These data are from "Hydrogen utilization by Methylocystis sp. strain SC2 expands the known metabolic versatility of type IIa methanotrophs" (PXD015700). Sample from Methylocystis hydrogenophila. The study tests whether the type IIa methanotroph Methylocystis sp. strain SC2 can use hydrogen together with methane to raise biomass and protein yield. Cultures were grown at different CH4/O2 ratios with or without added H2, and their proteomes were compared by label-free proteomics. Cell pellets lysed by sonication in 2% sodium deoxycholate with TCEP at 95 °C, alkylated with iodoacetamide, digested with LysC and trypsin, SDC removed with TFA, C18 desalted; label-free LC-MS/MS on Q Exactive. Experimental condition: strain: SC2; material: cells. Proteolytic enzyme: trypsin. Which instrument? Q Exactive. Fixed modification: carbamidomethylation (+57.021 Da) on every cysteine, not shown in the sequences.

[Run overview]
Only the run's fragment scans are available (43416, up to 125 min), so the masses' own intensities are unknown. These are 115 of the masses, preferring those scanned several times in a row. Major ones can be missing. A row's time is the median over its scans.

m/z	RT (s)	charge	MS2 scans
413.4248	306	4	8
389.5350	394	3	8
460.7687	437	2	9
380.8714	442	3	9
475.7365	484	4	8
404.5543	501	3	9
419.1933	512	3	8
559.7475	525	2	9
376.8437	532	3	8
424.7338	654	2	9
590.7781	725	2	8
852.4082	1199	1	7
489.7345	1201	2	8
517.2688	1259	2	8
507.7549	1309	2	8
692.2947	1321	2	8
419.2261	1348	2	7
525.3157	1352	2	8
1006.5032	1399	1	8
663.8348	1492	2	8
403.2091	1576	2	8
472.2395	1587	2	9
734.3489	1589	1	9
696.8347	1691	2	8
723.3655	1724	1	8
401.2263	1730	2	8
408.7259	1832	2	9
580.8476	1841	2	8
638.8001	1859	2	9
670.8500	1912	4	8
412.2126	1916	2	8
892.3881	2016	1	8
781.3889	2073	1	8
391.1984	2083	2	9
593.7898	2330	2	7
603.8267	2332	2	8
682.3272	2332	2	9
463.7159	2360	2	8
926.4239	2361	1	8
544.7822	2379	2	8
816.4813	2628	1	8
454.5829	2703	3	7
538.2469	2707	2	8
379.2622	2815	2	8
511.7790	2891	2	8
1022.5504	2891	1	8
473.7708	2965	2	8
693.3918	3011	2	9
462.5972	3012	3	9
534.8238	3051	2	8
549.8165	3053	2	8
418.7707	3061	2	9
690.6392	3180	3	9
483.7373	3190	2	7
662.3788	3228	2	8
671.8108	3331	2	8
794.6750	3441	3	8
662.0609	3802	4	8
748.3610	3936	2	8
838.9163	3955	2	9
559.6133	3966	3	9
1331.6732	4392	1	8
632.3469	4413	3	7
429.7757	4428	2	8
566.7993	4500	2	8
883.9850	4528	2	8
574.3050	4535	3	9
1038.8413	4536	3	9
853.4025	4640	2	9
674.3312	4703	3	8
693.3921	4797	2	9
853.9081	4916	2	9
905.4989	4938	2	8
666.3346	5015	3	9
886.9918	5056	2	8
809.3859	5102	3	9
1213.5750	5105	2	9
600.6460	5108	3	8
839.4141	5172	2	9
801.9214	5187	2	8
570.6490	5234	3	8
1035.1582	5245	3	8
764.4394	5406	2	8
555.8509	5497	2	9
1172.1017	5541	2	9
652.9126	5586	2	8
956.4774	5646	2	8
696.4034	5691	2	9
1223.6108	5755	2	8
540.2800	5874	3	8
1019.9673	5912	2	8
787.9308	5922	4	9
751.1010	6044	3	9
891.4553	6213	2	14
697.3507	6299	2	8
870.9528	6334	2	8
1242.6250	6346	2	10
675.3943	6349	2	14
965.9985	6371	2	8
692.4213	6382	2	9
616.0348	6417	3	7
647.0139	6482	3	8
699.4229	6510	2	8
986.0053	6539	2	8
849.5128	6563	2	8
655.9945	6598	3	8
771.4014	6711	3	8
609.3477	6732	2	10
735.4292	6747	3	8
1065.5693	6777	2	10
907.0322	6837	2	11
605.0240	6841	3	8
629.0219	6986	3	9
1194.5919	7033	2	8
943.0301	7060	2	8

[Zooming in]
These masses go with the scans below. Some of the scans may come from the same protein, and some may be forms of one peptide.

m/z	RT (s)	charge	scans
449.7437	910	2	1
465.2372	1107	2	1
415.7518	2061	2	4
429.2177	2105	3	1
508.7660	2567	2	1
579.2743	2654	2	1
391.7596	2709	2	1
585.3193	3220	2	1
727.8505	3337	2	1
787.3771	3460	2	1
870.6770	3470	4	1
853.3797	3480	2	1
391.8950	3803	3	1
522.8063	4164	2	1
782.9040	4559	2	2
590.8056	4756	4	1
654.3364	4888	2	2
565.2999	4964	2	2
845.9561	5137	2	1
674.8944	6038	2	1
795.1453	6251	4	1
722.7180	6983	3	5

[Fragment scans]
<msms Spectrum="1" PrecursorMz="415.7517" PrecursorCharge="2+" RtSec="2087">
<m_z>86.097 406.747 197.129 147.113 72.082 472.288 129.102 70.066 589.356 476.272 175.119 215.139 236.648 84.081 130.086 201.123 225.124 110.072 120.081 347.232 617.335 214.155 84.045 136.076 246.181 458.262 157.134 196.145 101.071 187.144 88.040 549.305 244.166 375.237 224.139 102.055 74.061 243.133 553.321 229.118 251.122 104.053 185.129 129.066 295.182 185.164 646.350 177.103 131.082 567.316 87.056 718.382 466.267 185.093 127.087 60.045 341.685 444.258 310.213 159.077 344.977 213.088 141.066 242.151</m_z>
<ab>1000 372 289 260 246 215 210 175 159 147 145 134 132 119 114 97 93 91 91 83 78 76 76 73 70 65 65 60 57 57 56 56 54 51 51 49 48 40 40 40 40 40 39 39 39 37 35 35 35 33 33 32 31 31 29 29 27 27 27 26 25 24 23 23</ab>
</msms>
Peaks accounted for: 147.113 = y1, 246.181 = y2, 347.232 = y3, 476.272 = y4, 589.356 = y5, 295.182 = y5²⁺, 242.151 = b2, 129.102 = y1-H2O, 130.086 = y1-NH3, 458.262 = y4-H2O, 224.139 = b2-H2O, 225.124 = b2-NH3, 466.267 = b4-H2O, 567.316 = b5-H2O, 101.071 = a1, 214.155 = a2, 406.747 = precursor-H2O²⁺, 201.123 = int. TV, 215.139 = int. IE-CO, 243.133 = int. IE, 72.082 = imm V, 74.061 = imm T, 84.045 = imm E-H2O, 84.081 = imm K-NH3, 86.097 = imm L/I, 102.055 = imm E
Candidates:
1. QLIETVK (98%)

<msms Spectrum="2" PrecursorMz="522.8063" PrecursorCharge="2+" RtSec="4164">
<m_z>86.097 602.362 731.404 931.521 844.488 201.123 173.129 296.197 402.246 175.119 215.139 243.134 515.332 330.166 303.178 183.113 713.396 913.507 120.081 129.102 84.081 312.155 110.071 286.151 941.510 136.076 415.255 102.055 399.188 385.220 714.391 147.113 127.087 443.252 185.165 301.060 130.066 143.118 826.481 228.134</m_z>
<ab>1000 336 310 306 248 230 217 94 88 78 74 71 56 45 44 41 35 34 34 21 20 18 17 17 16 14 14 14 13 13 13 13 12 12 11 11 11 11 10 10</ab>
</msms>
Peaks accounted for: 175.119 = y1, 303.178 = y2, 402.246 = y3, 515.332 = y4, 602.362 = y5, 731.404 = y6, 844.488 = y7, 931.521 = y8, 201.123 = b2, 443.252 = b4, 286.151 = y2-NH3, 385.220 = y3-NH3, 713.396 = y6-H2O, 826.481 = y7-H2O, 913.507 = y8-H2O, 183.113 = b2-H2O, 296.197 = b3-H2O, 173.129 = a2, 415.255 = a4, 215.139 = int. LE-CO, 228.134 = int. VQ, 243.134 = int. LE, 312.155 = int. SLE-H2O, 330.166 = int. SLE, 86.097 = imm L/I, 102.055 = imm E
Candidates:
1. ISLESIVQR (99%)

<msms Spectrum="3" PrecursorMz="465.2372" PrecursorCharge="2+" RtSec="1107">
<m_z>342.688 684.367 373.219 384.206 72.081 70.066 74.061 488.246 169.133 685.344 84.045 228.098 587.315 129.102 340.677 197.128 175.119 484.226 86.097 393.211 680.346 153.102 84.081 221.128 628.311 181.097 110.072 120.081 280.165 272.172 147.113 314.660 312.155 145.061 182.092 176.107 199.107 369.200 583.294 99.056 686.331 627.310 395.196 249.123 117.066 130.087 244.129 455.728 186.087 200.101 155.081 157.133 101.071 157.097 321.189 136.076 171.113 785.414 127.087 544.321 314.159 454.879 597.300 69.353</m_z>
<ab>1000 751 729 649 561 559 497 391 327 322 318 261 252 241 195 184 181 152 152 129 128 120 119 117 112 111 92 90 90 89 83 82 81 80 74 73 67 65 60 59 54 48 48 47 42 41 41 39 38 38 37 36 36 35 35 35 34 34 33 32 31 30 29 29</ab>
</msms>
Peaks accounted for: 175.119 = y1, 373.219 = y3, 488.246 = y4, 587.315 = y5, 684.367 = y6, 342.688 = y6²⁺, 785.414 = y7, 393.211 = y7²⁺, 145.061 = b2, 384.206 = y7-H2O²⁺, 228.098 = b3-H2O, 117.066 = a2, 169.133 = int. PV-CO, 171.113 = int. TP-CO, 181.097 = int. TP-H2O, 197.128 = int. PV, 199.107 = int. TP, 312.155 = int. PVD, 70.066 = imm P, 72.081 = imm V, 74.061 = imm T
Candidates:
1. GSTPVDPTR (99%)

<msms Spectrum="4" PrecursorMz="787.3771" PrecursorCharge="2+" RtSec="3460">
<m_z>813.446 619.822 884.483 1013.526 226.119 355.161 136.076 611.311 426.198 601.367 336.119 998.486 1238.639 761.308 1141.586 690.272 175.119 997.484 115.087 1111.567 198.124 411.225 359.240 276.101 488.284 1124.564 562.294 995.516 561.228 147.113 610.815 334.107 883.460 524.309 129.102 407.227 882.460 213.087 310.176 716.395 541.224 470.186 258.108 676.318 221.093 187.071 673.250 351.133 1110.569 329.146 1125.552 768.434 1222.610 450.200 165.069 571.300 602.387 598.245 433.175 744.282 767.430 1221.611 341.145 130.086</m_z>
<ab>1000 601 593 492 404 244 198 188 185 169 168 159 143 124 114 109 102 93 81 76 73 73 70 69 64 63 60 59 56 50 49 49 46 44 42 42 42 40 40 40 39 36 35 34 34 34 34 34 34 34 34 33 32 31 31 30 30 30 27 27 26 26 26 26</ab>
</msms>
Peaks accounted for: 175.119 = y1, 359.240 = y3, 488.284 = y4, 601.367 = y5, 716.395 = y6, 813.446 = y7, 407.227 = y7²⁺, 884.483 = y8, 1013.526 = y9, 1141.586 = y10, 571.300 = y10²⁺, 1238.639 = y11, 619.822 = y11²⁺, 221.093 = b2, 336.119 = b3, 433.175 = b4, 561.228 = b5, 690.272 = b6, 761.308 = b7, 995.516 = y9-H2O, 1124.564 = y10-NH3, 562.294 = y10-H2O²⁺, 1221.611 = y11-NH3, 610.815 = y11-H2O²⁺, 611.311 = y11-NH3²⁺, 673.250 = b6-NH3, 744.282 = b7-NH3, 198.124 = int. PQ-CO, 213.087 = int. DP, 226.119 = int. PQ, 258.108 = int. QE, 329.146 = int. QEA, 341.145 = int. DPQ, 355.161 = int. PQE, 426.198 = int. PQEA, 470.186 = int. DPQE, 136.076 = imm Y, 1222.610 = y11-NH3 iso1
Candidates:
1. YGDPQEAPDIEAIR (99%)

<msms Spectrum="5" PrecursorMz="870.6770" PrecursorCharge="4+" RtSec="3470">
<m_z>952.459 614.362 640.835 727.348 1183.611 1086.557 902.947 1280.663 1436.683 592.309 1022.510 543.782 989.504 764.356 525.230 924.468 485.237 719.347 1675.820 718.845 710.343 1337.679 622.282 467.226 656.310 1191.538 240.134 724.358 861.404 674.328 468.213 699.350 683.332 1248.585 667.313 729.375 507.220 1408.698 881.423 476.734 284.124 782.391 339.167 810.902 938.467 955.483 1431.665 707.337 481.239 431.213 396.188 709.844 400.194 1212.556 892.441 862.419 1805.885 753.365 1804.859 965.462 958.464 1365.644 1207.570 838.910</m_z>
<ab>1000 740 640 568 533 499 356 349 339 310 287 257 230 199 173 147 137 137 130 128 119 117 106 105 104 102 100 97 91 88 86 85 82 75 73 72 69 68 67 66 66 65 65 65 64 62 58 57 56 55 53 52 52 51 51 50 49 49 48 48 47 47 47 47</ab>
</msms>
Peaks accounted for: -
Candidates: no confident match

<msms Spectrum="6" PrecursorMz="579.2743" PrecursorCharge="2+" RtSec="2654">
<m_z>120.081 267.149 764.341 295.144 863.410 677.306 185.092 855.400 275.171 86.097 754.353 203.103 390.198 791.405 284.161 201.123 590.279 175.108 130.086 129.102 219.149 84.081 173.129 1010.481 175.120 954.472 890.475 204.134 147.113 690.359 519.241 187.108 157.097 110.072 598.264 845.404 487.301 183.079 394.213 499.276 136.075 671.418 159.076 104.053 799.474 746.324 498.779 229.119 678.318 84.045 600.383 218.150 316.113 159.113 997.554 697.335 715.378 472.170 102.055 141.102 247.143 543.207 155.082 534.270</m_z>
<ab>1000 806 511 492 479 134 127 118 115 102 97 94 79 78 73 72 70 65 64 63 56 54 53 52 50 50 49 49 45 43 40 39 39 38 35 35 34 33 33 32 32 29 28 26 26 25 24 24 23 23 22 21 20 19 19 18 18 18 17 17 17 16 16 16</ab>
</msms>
Peaks accounted for: 147.113 = y1, 204.134 = y2, 275.171 = y3, 390.198 = y4, 519.241 = y5, 590.279 = y6, 677.306 = y7, 764.341 = y8, 863.410 = y9, 1010.481 = y10, 295.144 = b2, 394.213 = b3, 129.102 = y1-H2O, 130.086 = y1-NH3, 187.108 = y2-NH3, 845.404 = y9-H2O, 267.149 = a2, 159.076 = int. SA, 219.149 = int. FV-CO, 247.143 = int. FV, 316.113 = int. AED, 84.045 = imm E-H2O, 84.081 = imm K-NH3, 102.055 = imm E, 120.081 = imm F
Candidates:
1. FFVSSAEDAGK (99%)

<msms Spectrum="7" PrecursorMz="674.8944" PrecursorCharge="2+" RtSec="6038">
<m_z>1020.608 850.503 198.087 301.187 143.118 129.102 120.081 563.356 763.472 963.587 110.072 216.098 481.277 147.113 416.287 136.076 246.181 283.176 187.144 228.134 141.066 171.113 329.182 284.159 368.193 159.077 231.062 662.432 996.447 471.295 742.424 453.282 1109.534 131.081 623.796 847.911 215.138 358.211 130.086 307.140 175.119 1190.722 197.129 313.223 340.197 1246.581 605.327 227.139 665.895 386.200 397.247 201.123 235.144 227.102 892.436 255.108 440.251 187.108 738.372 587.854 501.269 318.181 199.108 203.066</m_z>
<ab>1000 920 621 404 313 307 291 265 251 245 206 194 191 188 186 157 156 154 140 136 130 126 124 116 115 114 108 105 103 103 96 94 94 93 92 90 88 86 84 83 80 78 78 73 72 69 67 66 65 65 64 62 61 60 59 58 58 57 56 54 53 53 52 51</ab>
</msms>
Peaks accounted for: 147.113 = y1, 246.181 = y2, 416.287 = y4, 563.356 = y5, 763.472 = y7, 850.503 = y8, 963.587 = y9, 1020.608 = y10, 1190.722 = y12, 159.077 = b2, 216.098 = b3, 329.182 = b4, 386.200 = b5, 129.102 = y1-H2O, 130.086 = y1-NH3, 141.066 = b2-H2O, 198.087 = b3-H2O, 368.193 = b5-H2O, 481.277 = b6-H2O, 131.081 = a2, 301.187 = a4, 358.211 = a5, 665.895 = precursor-H2O²⁺, 143.118 = int. GL-CO, 171.113 = int. GL, 201.123 = int. LS, 228.134 = int. GLG, 318.181 = int. FGI, 120.081 = imm F
Candidates:
1. GTGLGLSTVFGIVK (99%)

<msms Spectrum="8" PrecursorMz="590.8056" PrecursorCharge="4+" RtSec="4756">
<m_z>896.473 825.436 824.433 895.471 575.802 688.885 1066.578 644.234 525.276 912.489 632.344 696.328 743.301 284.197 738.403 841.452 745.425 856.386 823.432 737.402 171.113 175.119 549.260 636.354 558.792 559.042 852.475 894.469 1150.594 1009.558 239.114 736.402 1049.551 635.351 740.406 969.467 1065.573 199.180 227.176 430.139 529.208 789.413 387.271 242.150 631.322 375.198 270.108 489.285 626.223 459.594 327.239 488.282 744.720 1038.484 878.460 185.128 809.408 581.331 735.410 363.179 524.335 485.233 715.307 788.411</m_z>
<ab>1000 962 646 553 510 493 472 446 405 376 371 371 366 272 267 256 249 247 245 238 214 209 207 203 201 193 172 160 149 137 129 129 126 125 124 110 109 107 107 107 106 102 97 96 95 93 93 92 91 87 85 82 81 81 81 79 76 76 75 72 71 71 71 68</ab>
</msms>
Peaks accounted for: 175.119 = y1, 387.271 = y3, 524.335 = y4, 740.406 = y6, 841.452 = y7, 912.489 = y8, 1049.551 = y9, 525.276 = y9²⁺, 1150.594 = y10, 575.802 = y10²⁺, 632.344 = y11²⁺, 688.885 = y12²⁺, 459.594 = y12³⁺, 745.425 = y13²⁺, 852.475 = y15²⁺, 744.720 = y20³⁺, 558.792 = y20⁴⁺, 824.433 = y7-NH3, 895.471 = y8-NH3, 199.180 = int. IL-CO, 227.176 = int. IL, 239.114 = int. TH, 270.108 = int. PGD, 430.139 = int. PGDC, 529.208 = int. PGDCV, 644.234 = int. PGDCVD, 559.042 = y20⁴⁺ iso1
Candidates:
1. GAPGDCVDVILITHATSEHLVR (99%)

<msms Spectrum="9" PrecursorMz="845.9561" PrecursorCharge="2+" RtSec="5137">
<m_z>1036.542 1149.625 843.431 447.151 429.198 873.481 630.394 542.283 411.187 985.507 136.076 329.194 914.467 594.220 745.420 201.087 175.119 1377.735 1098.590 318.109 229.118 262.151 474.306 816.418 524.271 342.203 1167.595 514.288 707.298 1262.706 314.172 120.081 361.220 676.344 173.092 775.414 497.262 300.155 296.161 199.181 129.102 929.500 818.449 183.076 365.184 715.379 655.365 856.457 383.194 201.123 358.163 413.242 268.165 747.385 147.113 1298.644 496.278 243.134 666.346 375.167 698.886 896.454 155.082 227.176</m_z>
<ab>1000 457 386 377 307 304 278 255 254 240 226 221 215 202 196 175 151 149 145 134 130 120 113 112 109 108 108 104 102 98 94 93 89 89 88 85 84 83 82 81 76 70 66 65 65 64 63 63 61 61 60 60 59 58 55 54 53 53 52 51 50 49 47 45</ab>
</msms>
Peaks accounted for: 175.119 = y1, 262.151 = y2, 361.220 = y3, 474.306 = y4, 630.394 = y6, 745.420 = y7, 873.481 = y8, 1036.542 = y9, 1149.625 = y10, 1262.706 = y11, 1377.735 = y12, 201.087 = b2, 314.172 = b3, 429.198 = b4, 542.283 = b5, 655.365 = b6, 856.457 = y8-NH3, 183.076 = b2-H2O, 296.161 = b3-H2O, 411.187 = b4-H2O, 524.271 = b5-H2O, 173.092 = a2, 514.288 = a5, 199.181 = int. LI-CO, 201.123 = int. LD-CO, 227.176 = int. LI, 229.118 = int. LD, 300.155 = int. ALD, 342.203 = int. LDL, 413.242 = int. ALDL, 136.076 = imm Y
Candidates:
1. EALDLIYQDGVIVSR (99%)

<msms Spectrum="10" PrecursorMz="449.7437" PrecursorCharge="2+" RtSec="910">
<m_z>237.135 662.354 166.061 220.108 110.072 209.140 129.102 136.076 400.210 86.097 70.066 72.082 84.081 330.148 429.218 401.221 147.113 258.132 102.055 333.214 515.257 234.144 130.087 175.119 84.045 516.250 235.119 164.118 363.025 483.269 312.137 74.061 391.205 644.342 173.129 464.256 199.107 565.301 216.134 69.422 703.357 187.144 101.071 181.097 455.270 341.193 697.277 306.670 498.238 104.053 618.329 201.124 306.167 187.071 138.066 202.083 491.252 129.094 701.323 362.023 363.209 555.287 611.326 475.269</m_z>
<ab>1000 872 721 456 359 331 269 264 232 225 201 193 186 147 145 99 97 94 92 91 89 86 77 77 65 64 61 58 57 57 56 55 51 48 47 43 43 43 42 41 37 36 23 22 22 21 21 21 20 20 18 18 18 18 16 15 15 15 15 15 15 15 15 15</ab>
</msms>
Peaks accounted for: 147.113 = y1, 234.144 = y2, 333.214 = y3, 464.256 = y4, 565.301 = y5, 662.354 = y6, 400.210 = y7²⁺, 237.135 = b2, 129.102 = y1-H2O, 130.087 = y1-NH3, 216.134 = y2-H2O, 644.342 = y6-H2O, 391.205 = y7-H2O²⁺, 209.140 = a2, 181.097 = int. PT-H2O, 199.107 = int. PT, 235.119 = int. HP, 312.137 = int. PTM-H2O, 330.148 = int. PTM, 429.218 = int. PTMV, 516.250 = int. PTMVS, 70.066 = imm P, 72.082 = imm V, 74.061 = imm T, 84.081 = imm K-NH3, 104.053 = imm M, 110.072 = imm H
Candidates:
1. VHPTMVSK (99%)

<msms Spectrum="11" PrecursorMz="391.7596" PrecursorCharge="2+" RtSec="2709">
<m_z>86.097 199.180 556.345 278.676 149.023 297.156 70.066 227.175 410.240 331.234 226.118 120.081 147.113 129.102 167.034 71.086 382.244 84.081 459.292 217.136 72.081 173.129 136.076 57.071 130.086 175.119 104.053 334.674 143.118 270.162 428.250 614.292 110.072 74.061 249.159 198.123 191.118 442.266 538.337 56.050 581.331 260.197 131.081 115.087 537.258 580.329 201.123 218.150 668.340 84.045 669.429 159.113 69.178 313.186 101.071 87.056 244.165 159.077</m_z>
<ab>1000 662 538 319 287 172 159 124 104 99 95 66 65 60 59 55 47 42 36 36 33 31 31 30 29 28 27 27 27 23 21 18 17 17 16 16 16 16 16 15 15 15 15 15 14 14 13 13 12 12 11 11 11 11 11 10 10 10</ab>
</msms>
Peaks accounted for: 147.113 = y1, 260.197 = y2, 331.234 = y3, 459.292 = y4, 556.345 = y5, 278.676 = y5²⁺, 669.429 = y6, 227.175 = b2, 129.102 = y1-H2O, 130.086 = y1-NH3, 442.266 = y4-NH3, 270.162 = y5-NH3²⁺, 199.180 = a2, 198.123 = int. PQ-CO, 226.118 = int. PQ, 297.156 = int. PQA, 313.186 = int. QAL, 410.240 = int. LPQA, 70.066 = imm P, 84.045 = imm Q-NH3, 84.081 = imm K-NH3, 86.097 = imm L/I, 101.071 = imm Q
Candidates:
1. LLPQALK (99%)

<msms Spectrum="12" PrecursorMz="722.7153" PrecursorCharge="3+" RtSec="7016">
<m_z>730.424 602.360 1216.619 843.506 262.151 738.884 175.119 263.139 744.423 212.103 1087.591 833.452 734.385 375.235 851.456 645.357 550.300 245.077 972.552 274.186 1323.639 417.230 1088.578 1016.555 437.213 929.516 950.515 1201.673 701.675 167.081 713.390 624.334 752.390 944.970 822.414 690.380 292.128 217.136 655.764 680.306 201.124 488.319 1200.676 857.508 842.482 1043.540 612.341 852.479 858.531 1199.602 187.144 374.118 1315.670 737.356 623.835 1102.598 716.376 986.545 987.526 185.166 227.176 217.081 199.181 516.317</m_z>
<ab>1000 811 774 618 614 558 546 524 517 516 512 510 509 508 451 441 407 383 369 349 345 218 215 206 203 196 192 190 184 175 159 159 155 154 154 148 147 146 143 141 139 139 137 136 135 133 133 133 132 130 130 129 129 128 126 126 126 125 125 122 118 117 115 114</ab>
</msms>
Peaks accounted for: -
Candidates: not identified

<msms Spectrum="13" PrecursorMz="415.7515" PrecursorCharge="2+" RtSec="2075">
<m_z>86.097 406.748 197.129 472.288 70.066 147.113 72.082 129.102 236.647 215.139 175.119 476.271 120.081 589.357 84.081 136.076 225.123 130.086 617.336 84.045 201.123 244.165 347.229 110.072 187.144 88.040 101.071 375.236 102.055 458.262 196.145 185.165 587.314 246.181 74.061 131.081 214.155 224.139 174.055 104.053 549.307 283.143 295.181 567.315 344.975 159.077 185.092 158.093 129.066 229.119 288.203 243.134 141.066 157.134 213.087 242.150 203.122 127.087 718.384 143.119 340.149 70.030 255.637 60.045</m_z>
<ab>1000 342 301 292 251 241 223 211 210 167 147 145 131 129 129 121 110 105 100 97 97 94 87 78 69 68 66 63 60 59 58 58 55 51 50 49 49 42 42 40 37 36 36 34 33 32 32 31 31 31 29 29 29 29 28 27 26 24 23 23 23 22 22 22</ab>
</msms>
The same precursor as scan 1 and at about the same time. The peaks in common include scan 1's b2, y1, y2, y3, y4, y5 and y5²⁺.
Peaks accounted for: 147.113 = y1, 246.181 = y2, 347.229 = y3, 476.271 = y4, 589.357 = y5, 295.181 = y5²⁺, 242.150 = b2, 129.102 = y1-H2O, 130.086 = y1-NH3, 458.262 = y4-H2O, 224.139 = b2-H2O, 225.123 = b2-NH3, 567.315 = b5-H2O, 101.071 = a1, 214.155 = a2, 406.748 = precursor-H2O²⁺, 201.123 = int. TV, 215.139 = int. IE-CO, 243.134 = int. IE, 72.082 = imm V, 74.061 = imm T, 84.045 = imm E-H2O, 84.081 = imm K-NH3, 86.097 = imm L/I, 102.055 = imm E
Candidates:
1. QLIETVK (99%)

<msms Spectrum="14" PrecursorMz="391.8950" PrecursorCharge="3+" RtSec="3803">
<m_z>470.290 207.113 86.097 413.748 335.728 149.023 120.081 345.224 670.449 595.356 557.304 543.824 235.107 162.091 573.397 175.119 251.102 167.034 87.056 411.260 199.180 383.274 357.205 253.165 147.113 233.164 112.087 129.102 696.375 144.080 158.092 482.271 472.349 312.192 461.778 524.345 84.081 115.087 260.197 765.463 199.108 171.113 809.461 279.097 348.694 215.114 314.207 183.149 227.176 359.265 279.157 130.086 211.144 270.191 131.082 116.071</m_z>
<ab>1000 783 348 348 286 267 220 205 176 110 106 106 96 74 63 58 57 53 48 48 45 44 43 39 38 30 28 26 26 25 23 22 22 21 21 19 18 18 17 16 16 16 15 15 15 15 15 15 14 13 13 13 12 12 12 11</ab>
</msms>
Peaks accounted for: 175.119 = y1, 345.224 = y3, 557.304 = y5, 279.157 = y5²⁺, 357.205 = y6²⁺, 413.748 = y7²⁺, 470.290 = y8²⁺, 543.824 = y9²⁺, 235.107 = b2, 158.092 = y1-NH3, 215.114 = y2-NH3, 696.375 = y6-NH3, 348.694 = y6-NH3²⁺, 809.461 = y7-NH3, 461.778 = y8-NH3²⁺, 207.113 = a2, 171.113 = int. LG, 199.180 = int. LL-CO, 227.176 = int. LL, 270.191 = int. LR, 383.274 = int. LLR, 482.271 = int. LRPD, 86.097 = imm L/I, 112.087 = imm R-NH3, 120.081 = imm F
Candidates:
1. SFLLRPDLGR (99%)

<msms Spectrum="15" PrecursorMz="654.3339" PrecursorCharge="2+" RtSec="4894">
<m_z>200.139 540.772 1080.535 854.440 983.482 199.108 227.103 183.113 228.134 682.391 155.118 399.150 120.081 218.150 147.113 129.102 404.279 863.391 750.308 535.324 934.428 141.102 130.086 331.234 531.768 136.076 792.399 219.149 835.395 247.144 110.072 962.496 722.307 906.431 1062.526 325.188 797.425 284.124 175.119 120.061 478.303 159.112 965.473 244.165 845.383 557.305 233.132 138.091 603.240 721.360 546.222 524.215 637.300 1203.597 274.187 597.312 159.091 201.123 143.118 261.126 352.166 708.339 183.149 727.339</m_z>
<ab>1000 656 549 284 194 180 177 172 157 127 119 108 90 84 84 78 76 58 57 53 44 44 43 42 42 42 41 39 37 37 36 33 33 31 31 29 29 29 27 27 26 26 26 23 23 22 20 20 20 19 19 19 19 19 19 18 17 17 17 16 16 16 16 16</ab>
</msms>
Peaks accounted for: 147.113 = y1, 218.150 = y2, 331.234 = y3, 478.303 = y4, 535.324 = y5, 682.391 = y6, 797.425 = y7, 854.440 = y8, 983.482 = y9, 1080.535 = y10, 540.772 = y10²⁺, 597.312 = y11²⁺, 228.134 = b2, 325.188 = b3, 129.102 = y1-H2O, 130.086 = y1-NH3, 201.123 = y2-NH3, 965.473 = y9-H2O, 1062.526 = y10-H2O, 531.768 = y10-H2O²⁺, 200.139 = a2, 199.108 = int. PE-CO, 227.103 = int. PE, 284.124 = int. PEG, 352.166 = int. FGF, 399.150 = int. PEGD, 546.222 = int. PEGDF, 603.240 = int. PEGDFG, 120.081 = imm F
Candidates:
1. NLPEGDFGFLAK (99%)

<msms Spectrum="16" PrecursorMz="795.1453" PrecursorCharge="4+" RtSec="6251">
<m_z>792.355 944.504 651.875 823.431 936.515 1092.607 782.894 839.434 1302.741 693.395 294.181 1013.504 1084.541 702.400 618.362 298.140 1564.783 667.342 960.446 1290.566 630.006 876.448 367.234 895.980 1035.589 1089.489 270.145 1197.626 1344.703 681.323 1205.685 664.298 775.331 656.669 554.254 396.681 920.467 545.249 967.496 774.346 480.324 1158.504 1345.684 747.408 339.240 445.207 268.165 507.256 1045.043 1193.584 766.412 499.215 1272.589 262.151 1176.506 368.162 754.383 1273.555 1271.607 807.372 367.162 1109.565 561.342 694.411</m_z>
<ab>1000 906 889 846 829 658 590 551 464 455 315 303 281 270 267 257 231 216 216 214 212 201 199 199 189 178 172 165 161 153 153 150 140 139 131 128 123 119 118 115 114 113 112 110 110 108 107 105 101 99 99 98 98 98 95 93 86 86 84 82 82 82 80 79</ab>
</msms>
Peaks accounted for: -
Candidates: no confident match

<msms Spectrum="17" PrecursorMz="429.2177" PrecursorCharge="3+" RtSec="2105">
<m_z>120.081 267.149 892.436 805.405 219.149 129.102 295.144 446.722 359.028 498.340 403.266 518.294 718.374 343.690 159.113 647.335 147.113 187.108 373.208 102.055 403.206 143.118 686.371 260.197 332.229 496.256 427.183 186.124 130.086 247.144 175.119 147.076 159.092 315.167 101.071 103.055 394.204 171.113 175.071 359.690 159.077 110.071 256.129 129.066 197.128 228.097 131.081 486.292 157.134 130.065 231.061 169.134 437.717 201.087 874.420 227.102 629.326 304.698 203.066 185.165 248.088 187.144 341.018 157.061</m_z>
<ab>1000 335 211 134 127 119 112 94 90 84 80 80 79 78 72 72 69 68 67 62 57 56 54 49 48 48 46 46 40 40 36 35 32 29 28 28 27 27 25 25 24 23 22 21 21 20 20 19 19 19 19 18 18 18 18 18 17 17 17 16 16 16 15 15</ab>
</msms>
Relative to scan 6, this peptide measures about 128.10 Da heavier. Shared peaks include scan 6's b2 and y1. Shifted by that mass: scan 6's y2 to 332.229 (y3 here), y3 to 403.266 (y4 here), y4 to 518.294 (y5 here), y5 to 647.335 (y6 here), y6 to 718.374 (y7 here).
Peaks accounted for: 147.113 = y1, 332.229 = y3, 403.266 = y4, 518.294 = y5, 647.335 = y6, 718.374 = y7, 359.690 = y7²⁺, 805.405 = y8, 403.206 = y8²⁺, 892.436 = y9, 446.722 = y9²⁺, 496.256 = y10²⁺, 295.144 = b2, 129.102 = y1-H2O, 130.086 = y1-NH3, 629.326 = y6-H2O, 315.167 = y6-H2O²⁺, 394.204 = y8-H2O²⁺, 874.420 = y9-H2O, 437.717 = y9-H2O²⁺, 267.149 = a2, 101.071 = int. AG-CO, 129.066 = int. AG, 131.081 = int. SA-CO, 147.076 = int. SS-CO, 157.061 = int. SS-H2O, 159.077 = int. SA, 159.113 = int. VS-CO, 175.071 = int. SS, 186.124 = int. GK, 187.108 = int. VS, 201.087 = int. AE, 219.149 = int. FV-CO, 247.144 = int. FV, 102.055 = imm E, 120.081 = imm F
Candidates:
1. FFVSSAEDAGKK (99%)

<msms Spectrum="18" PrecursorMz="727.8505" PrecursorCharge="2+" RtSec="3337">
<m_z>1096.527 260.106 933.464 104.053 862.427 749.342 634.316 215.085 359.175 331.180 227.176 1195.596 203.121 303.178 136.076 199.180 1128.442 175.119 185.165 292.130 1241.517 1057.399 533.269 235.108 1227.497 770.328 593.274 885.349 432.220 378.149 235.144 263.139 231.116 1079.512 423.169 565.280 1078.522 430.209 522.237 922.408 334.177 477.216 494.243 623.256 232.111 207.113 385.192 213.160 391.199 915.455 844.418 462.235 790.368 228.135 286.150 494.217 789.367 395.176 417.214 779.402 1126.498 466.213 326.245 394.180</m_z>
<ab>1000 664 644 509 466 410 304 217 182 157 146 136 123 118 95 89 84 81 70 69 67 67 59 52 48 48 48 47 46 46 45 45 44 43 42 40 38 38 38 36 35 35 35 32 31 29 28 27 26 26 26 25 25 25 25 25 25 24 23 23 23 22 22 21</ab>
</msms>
Peaks accounted for: 175.119 = y1, 303.178 = y2, 432.220 = y3, 533.269 = y4, 634.316 = y5, 749.342 = y6, 862.427 = y7, 933.464 = y8, 1096.527 = y9, 1195.596 = y10, 260.106 = b3, 359.175 = b4, 522.237 = b5, 593.274 = b6, 286.150 = y2-NH3, 844.418 = y7-H2O, 915.455 = y8-H2O, 1078.522 = y9-H2O, 232.111 = a3, 331.180 = a4, 494.243 = a5, 565.280 = a6, 203.121 = int. MV-CO, 207.113 = int. YA-CO, 231.116 = int. MV, 235.108 = int. YA, 235.144 = int. VY-CO, 263.139 = int. VY, 334.177 = int. VYA, 394.180 = int. MVY, 104.053 = imm M, 136.076 = imm Y
Candidates:
1. GAMVYALDTTEQR (99%)

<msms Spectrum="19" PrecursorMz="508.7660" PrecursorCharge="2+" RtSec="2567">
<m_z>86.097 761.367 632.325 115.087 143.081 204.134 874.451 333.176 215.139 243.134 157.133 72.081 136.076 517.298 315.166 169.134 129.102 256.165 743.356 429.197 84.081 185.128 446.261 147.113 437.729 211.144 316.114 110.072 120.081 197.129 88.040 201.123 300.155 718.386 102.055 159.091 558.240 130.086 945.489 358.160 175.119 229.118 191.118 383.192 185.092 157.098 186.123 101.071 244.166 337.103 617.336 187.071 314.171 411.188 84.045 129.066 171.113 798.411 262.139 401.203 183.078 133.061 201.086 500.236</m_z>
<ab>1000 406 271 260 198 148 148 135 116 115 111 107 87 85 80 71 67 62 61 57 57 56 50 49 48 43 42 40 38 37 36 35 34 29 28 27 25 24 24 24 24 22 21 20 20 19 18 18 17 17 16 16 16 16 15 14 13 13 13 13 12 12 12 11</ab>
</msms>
Peaks accounted for: 147.113 = y1, 204.134 = y2, 333.176 = y3, 446.261 = y4, 517.298 = y5, 632.325 = y6, 761.367 = y7, 874.451 = y8, 437.729 = y8²⁺, 945.489 = y9, 143.081 = b2, 256.165 = b3, 500.236 = b5, 129.102 = y1-H2O, 130.086 = y1-NH3, 186.123 = y2-H2O, 315.166 = y3-H2O, 743.356 = y7-H2O, 115.087 = a2, 157.133 = int. AI-CO, 185.128 = int. AI, 187.071 = int. DA, 215.139 = int. IE-CO, 243.134 = int. IE, 300.155 = int. DAI, 314.171 = int. AIE, 316.114 = int. EDA, 358.160 = int. IED, 429.197 = int. AIED, 84.045 = imm E-H2O, 84.081 = imm K-NH3, 86.097 = imm L/I, 88.040 = imm D, 102.055 = imm E
Candidates:
1. AAIEDAIEGK (99%)

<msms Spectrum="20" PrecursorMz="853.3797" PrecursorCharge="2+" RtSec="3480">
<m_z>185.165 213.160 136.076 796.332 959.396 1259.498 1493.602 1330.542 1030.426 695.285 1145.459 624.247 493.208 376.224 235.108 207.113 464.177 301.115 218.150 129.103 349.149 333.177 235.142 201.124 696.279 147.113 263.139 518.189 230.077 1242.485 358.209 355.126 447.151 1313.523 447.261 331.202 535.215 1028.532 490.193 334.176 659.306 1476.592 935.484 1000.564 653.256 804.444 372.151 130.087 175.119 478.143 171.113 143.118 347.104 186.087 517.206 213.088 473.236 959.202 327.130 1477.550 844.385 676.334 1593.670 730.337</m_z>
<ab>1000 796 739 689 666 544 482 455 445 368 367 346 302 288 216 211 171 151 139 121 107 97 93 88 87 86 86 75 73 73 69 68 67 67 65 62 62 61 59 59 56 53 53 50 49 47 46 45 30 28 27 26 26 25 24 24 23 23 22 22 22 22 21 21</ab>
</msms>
Peaks accounted for: 147.113 = y1, 218.150 = y2, 333.177 = y3, 493.208 = y4, 624.247 = y5, 695.285 = y6, 1145.459 = y10, 1259.498 = y11, 1330.542 = y12, 1493.602 = y13, 213.160 = b2, 376.224 = b3, 447.261 = b4, 129.103 = y1-H2O, 130.087 = y1-NH3, 201.124 = y2-NH3, 1242.485 = y11-NH3, 1313.523 = y12-NH3, 358.209 = b3-H2O, 185.165 = a2, 844.385 = precursor-H2O²⁺, 186.087 = int. AN, 207.113 = int. YA-CO, 235.108 = int. YA, 235.142 = int. VY-CO, 263.139 = int. VY, 334.176 = int. VYA, 347.104 = int. CDA, 349.149 = int. YAN, 478.143 = int. AMCD, 136.076 = imm Y
Candidates:
1. IVYANEAYSAMCDAK (99%)

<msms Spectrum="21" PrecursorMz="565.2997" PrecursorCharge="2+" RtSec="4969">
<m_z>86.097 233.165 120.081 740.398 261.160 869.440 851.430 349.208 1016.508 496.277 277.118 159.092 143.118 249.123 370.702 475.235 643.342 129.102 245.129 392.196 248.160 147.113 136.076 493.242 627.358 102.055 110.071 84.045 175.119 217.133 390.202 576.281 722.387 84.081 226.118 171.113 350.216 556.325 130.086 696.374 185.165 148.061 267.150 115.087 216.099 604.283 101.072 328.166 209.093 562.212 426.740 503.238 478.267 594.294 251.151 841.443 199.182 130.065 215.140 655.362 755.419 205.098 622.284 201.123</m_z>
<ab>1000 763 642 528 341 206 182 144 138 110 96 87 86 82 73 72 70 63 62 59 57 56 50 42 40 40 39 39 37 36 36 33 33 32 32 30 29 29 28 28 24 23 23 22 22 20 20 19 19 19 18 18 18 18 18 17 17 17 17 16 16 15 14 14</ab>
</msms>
Peaks accounted for: 147.113 = y1, 248.160 = y2, 349.208 = y3, 496.277 = y4, 643.342 = y5, 740.398 = y6, 370.702 = y6²⁺, 869.440 = y7, 1016.508 = y8, 261.160 = b2, 390.202 = b3, 129.102 = y1-H2O, 130.086 = y1-NH3, 478.267 = y4-H2O, 722.387 = y6-H2O, 851.430 = y7-H2O, 233.165 = a2, 217.133 = int. PF-CO, 245.129 = int. PF, 249.123 = int. FT, 277.118 = int. FE, 392.196 = int. PFF, 493.242 = int. PFFT, 594.294 = int. PFFTT, 84.045 = imm E-H2O, 84.081 = imm K-NH3, 86.097 = imm L/I, 102.055 = imm E, 120.081 = imm F
Candidates:
1. IFEPFFTTK (99%)

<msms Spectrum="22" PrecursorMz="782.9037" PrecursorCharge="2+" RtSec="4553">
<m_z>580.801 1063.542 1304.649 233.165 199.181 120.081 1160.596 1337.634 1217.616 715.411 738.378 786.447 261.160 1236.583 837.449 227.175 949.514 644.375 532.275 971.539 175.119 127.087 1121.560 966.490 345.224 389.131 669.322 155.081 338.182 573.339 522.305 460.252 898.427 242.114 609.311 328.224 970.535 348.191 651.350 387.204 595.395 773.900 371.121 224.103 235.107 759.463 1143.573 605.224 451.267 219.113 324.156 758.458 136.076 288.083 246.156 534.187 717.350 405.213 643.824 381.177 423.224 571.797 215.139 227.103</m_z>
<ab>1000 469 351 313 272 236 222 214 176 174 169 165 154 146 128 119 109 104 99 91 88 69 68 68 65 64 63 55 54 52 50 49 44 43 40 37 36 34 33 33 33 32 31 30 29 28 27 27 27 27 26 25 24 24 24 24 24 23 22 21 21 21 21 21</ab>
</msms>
Peaks accounted for: 175.119 = y1, 338.182 = y2, 451.267 = y3, 522.305 = y4, 651.350 = y5, 738.378 = y6, 837.449 = y7, 966.490 = y8, 1063.542 = y9, 532.275 = y9²⁺, 1160.596 = y10, 580.801 = y10²⁺, 1217.616 = y11, 609.311 = y11²⁺, 1304.649 = y12, 261.160 = b2, 348.191 = b3, 405.213 = b4, 1143.573 = y10-NH3, 571.797 = y10-H2O²⁺, 643.824 = y12-H2O²⁺, 387.204 = b4-H2O, 233.165 = a2, 773.900 = precursor-H2O²⁺, 127.087 = int. GP-CO, 155.081 = int. GP, 224.103 = int. SGP-H2O, 227.103 = int. PE, 235.107 = int. FS, 242.114 = int. SGP, 324.156 = int. PPE, 381.177 = int. GPPE, 423.224 = int. PPEV, 120.081 = imm F, 136.076 = imm Y
Candidates:
1. LFSGPPEVSEAIYR (99%)

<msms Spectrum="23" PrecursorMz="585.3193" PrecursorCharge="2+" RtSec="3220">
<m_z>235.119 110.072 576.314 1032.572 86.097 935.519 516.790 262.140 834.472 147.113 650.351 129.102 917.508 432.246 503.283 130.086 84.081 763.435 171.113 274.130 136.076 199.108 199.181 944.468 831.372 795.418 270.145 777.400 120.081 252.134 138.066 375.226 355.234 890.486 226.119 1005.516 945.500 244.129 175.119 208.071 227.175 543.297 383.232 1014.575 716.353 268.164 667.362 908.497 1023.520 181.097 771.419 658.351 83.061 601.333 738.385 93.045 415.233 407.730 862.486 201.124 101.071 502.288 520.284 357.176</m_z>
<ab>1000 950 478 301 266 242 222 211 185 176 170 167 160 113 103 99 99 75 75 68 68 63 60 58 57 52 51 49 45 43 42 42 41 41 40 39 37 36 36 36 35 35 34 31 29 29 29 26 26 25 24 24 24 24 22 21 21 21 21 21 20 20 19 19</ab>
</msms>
Peaks accounted for: 147.113 = y1, 262.140 = y2, 375.226 = y3, 432.246 = y4, 503.283 = y5, 650.351 = y6, 763.435 = y7, 834.472 = y8, 935.519 = y9, 1032.572 = y10, 516.790 = y10²⁺, 235.119 = b2, 520.284 = b5, 667.362 = b6, 795.418 = b8, 908.497 = b9, 1023.520 = b10, 129.102 = y1-H2O, 130.086 = y1-NH3, 244.129 = y2-H2O, 917.508 = y9-H2O, 777.400 = b8-H2O, 890.486 = b9-H2O, 1005.516 = b10-H2O, 576.314 = precursor-H2O²⁺, 171.113 = int. GL, 181.097 = int. PT-H2O, 199.108 = int. PT, 252.134 = int. PTA-H2O, 270.145 = int. PTA, 357.176 = int. AGLD, 383.232 = int. PTAI, 601.333 = int. PTAIFA, 84.081 = imm K-NH3, 86.097 = imm L/I, 110.072 = imm H, 120.081 = imm F
Candidates:
1. HPTAIFAGLDK (99%)

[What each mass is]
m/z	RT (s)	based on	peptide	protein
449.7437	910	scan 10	VHPTMVSK	Homoserine dehydrogenase (A0A3G8M6V5)
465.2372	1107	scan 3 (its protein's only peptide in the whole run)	GSTPVDPTR	Peptidoglycan DD-metalloendopeptidase family protein (A0ABX6EFV9) (rests on one peptide)
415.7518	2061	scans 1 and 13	QLIETVK	histidine kinase (A0A3G8M465)
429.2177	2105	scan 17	FFVSSAEDAGKK	histidine kinase (A0A3G8M465)
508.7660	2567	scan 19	AAIEDAIEGK	histidine kinase (A0A3G8M465)
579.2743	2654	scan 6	FFVSSAEDAGK	histidine kinase (A0A3G8M465)
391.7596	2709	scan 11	LLPQALK	histidine kinase (A0A3G8M465)
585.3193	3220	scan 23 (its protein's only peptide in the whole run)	HPTAIFAGLDK	DUF2155 domain-containing protein (A0ABX6EGJ6) (rests on one peptide)
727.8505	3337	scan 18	GAMVYALDTTEQR	histidine kinase (A0A3G8M465)
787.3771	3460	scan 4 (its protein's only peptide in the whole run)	YGDPQEAPDIEAIR	Dienelactone hydrolase family protein (A0ABX6ELK8) (rests on one peptide)
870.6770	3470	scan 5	no label	-
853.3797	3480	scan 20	IVYANEAYSAMCDAK	histidine kinase (A0A3G8M465)
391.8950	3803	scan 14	SFLLRPDLGR	eutC
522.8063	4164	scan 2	ISLESIVQR	Homoserine dehydrogenase (A0A3G8M6V5)
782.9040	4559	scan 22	LFSGPPEVSEAIYR	histidine kinase (A0A3G8M465)
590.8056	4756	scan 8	GAPGDCVDVILITHATSEHLVR	Homoserine dehydrogenase (A0A3G8M6V5)
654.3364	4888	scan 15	NLPEGDFGFLAK	histidine kinase (A0A3G8M465)
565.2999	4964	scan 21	IFEPFFTTK	histidine kinase (A0A3G8M465)
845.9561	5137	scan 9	EALDLIYQDGVIVSR	Homoserine dehydrogenase (A0A3G8M6V5)
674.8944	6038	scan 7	GTGLGLSTVFGIVK	histidine kinase (A0A3G8M465)
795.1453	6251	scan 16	no label	-
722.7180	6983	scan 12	no label	-

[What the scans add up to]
- Scans 1, 6, 7, 11, 13, 15, 17, 18, 19, 20, 21 and 22: 11 peptides of histidine kinase (EHO51_04745, A0A3G8M465, Methylocystis rosea). These scans cover residues 103-117, 128-141, 368-374, 400-409, 433-457, 650-658, 663-676, 815-826 and 832-838 of its 842 residues.
- Scans 2, 8, 9 and 10: 4 peptides of Homoserine dehydrogenase (EHO51_07235, A0A3G8M6V5, Methylocystis rosea). These scans cover residues 265-272, 375-383 and 387-423 of its 432 residues.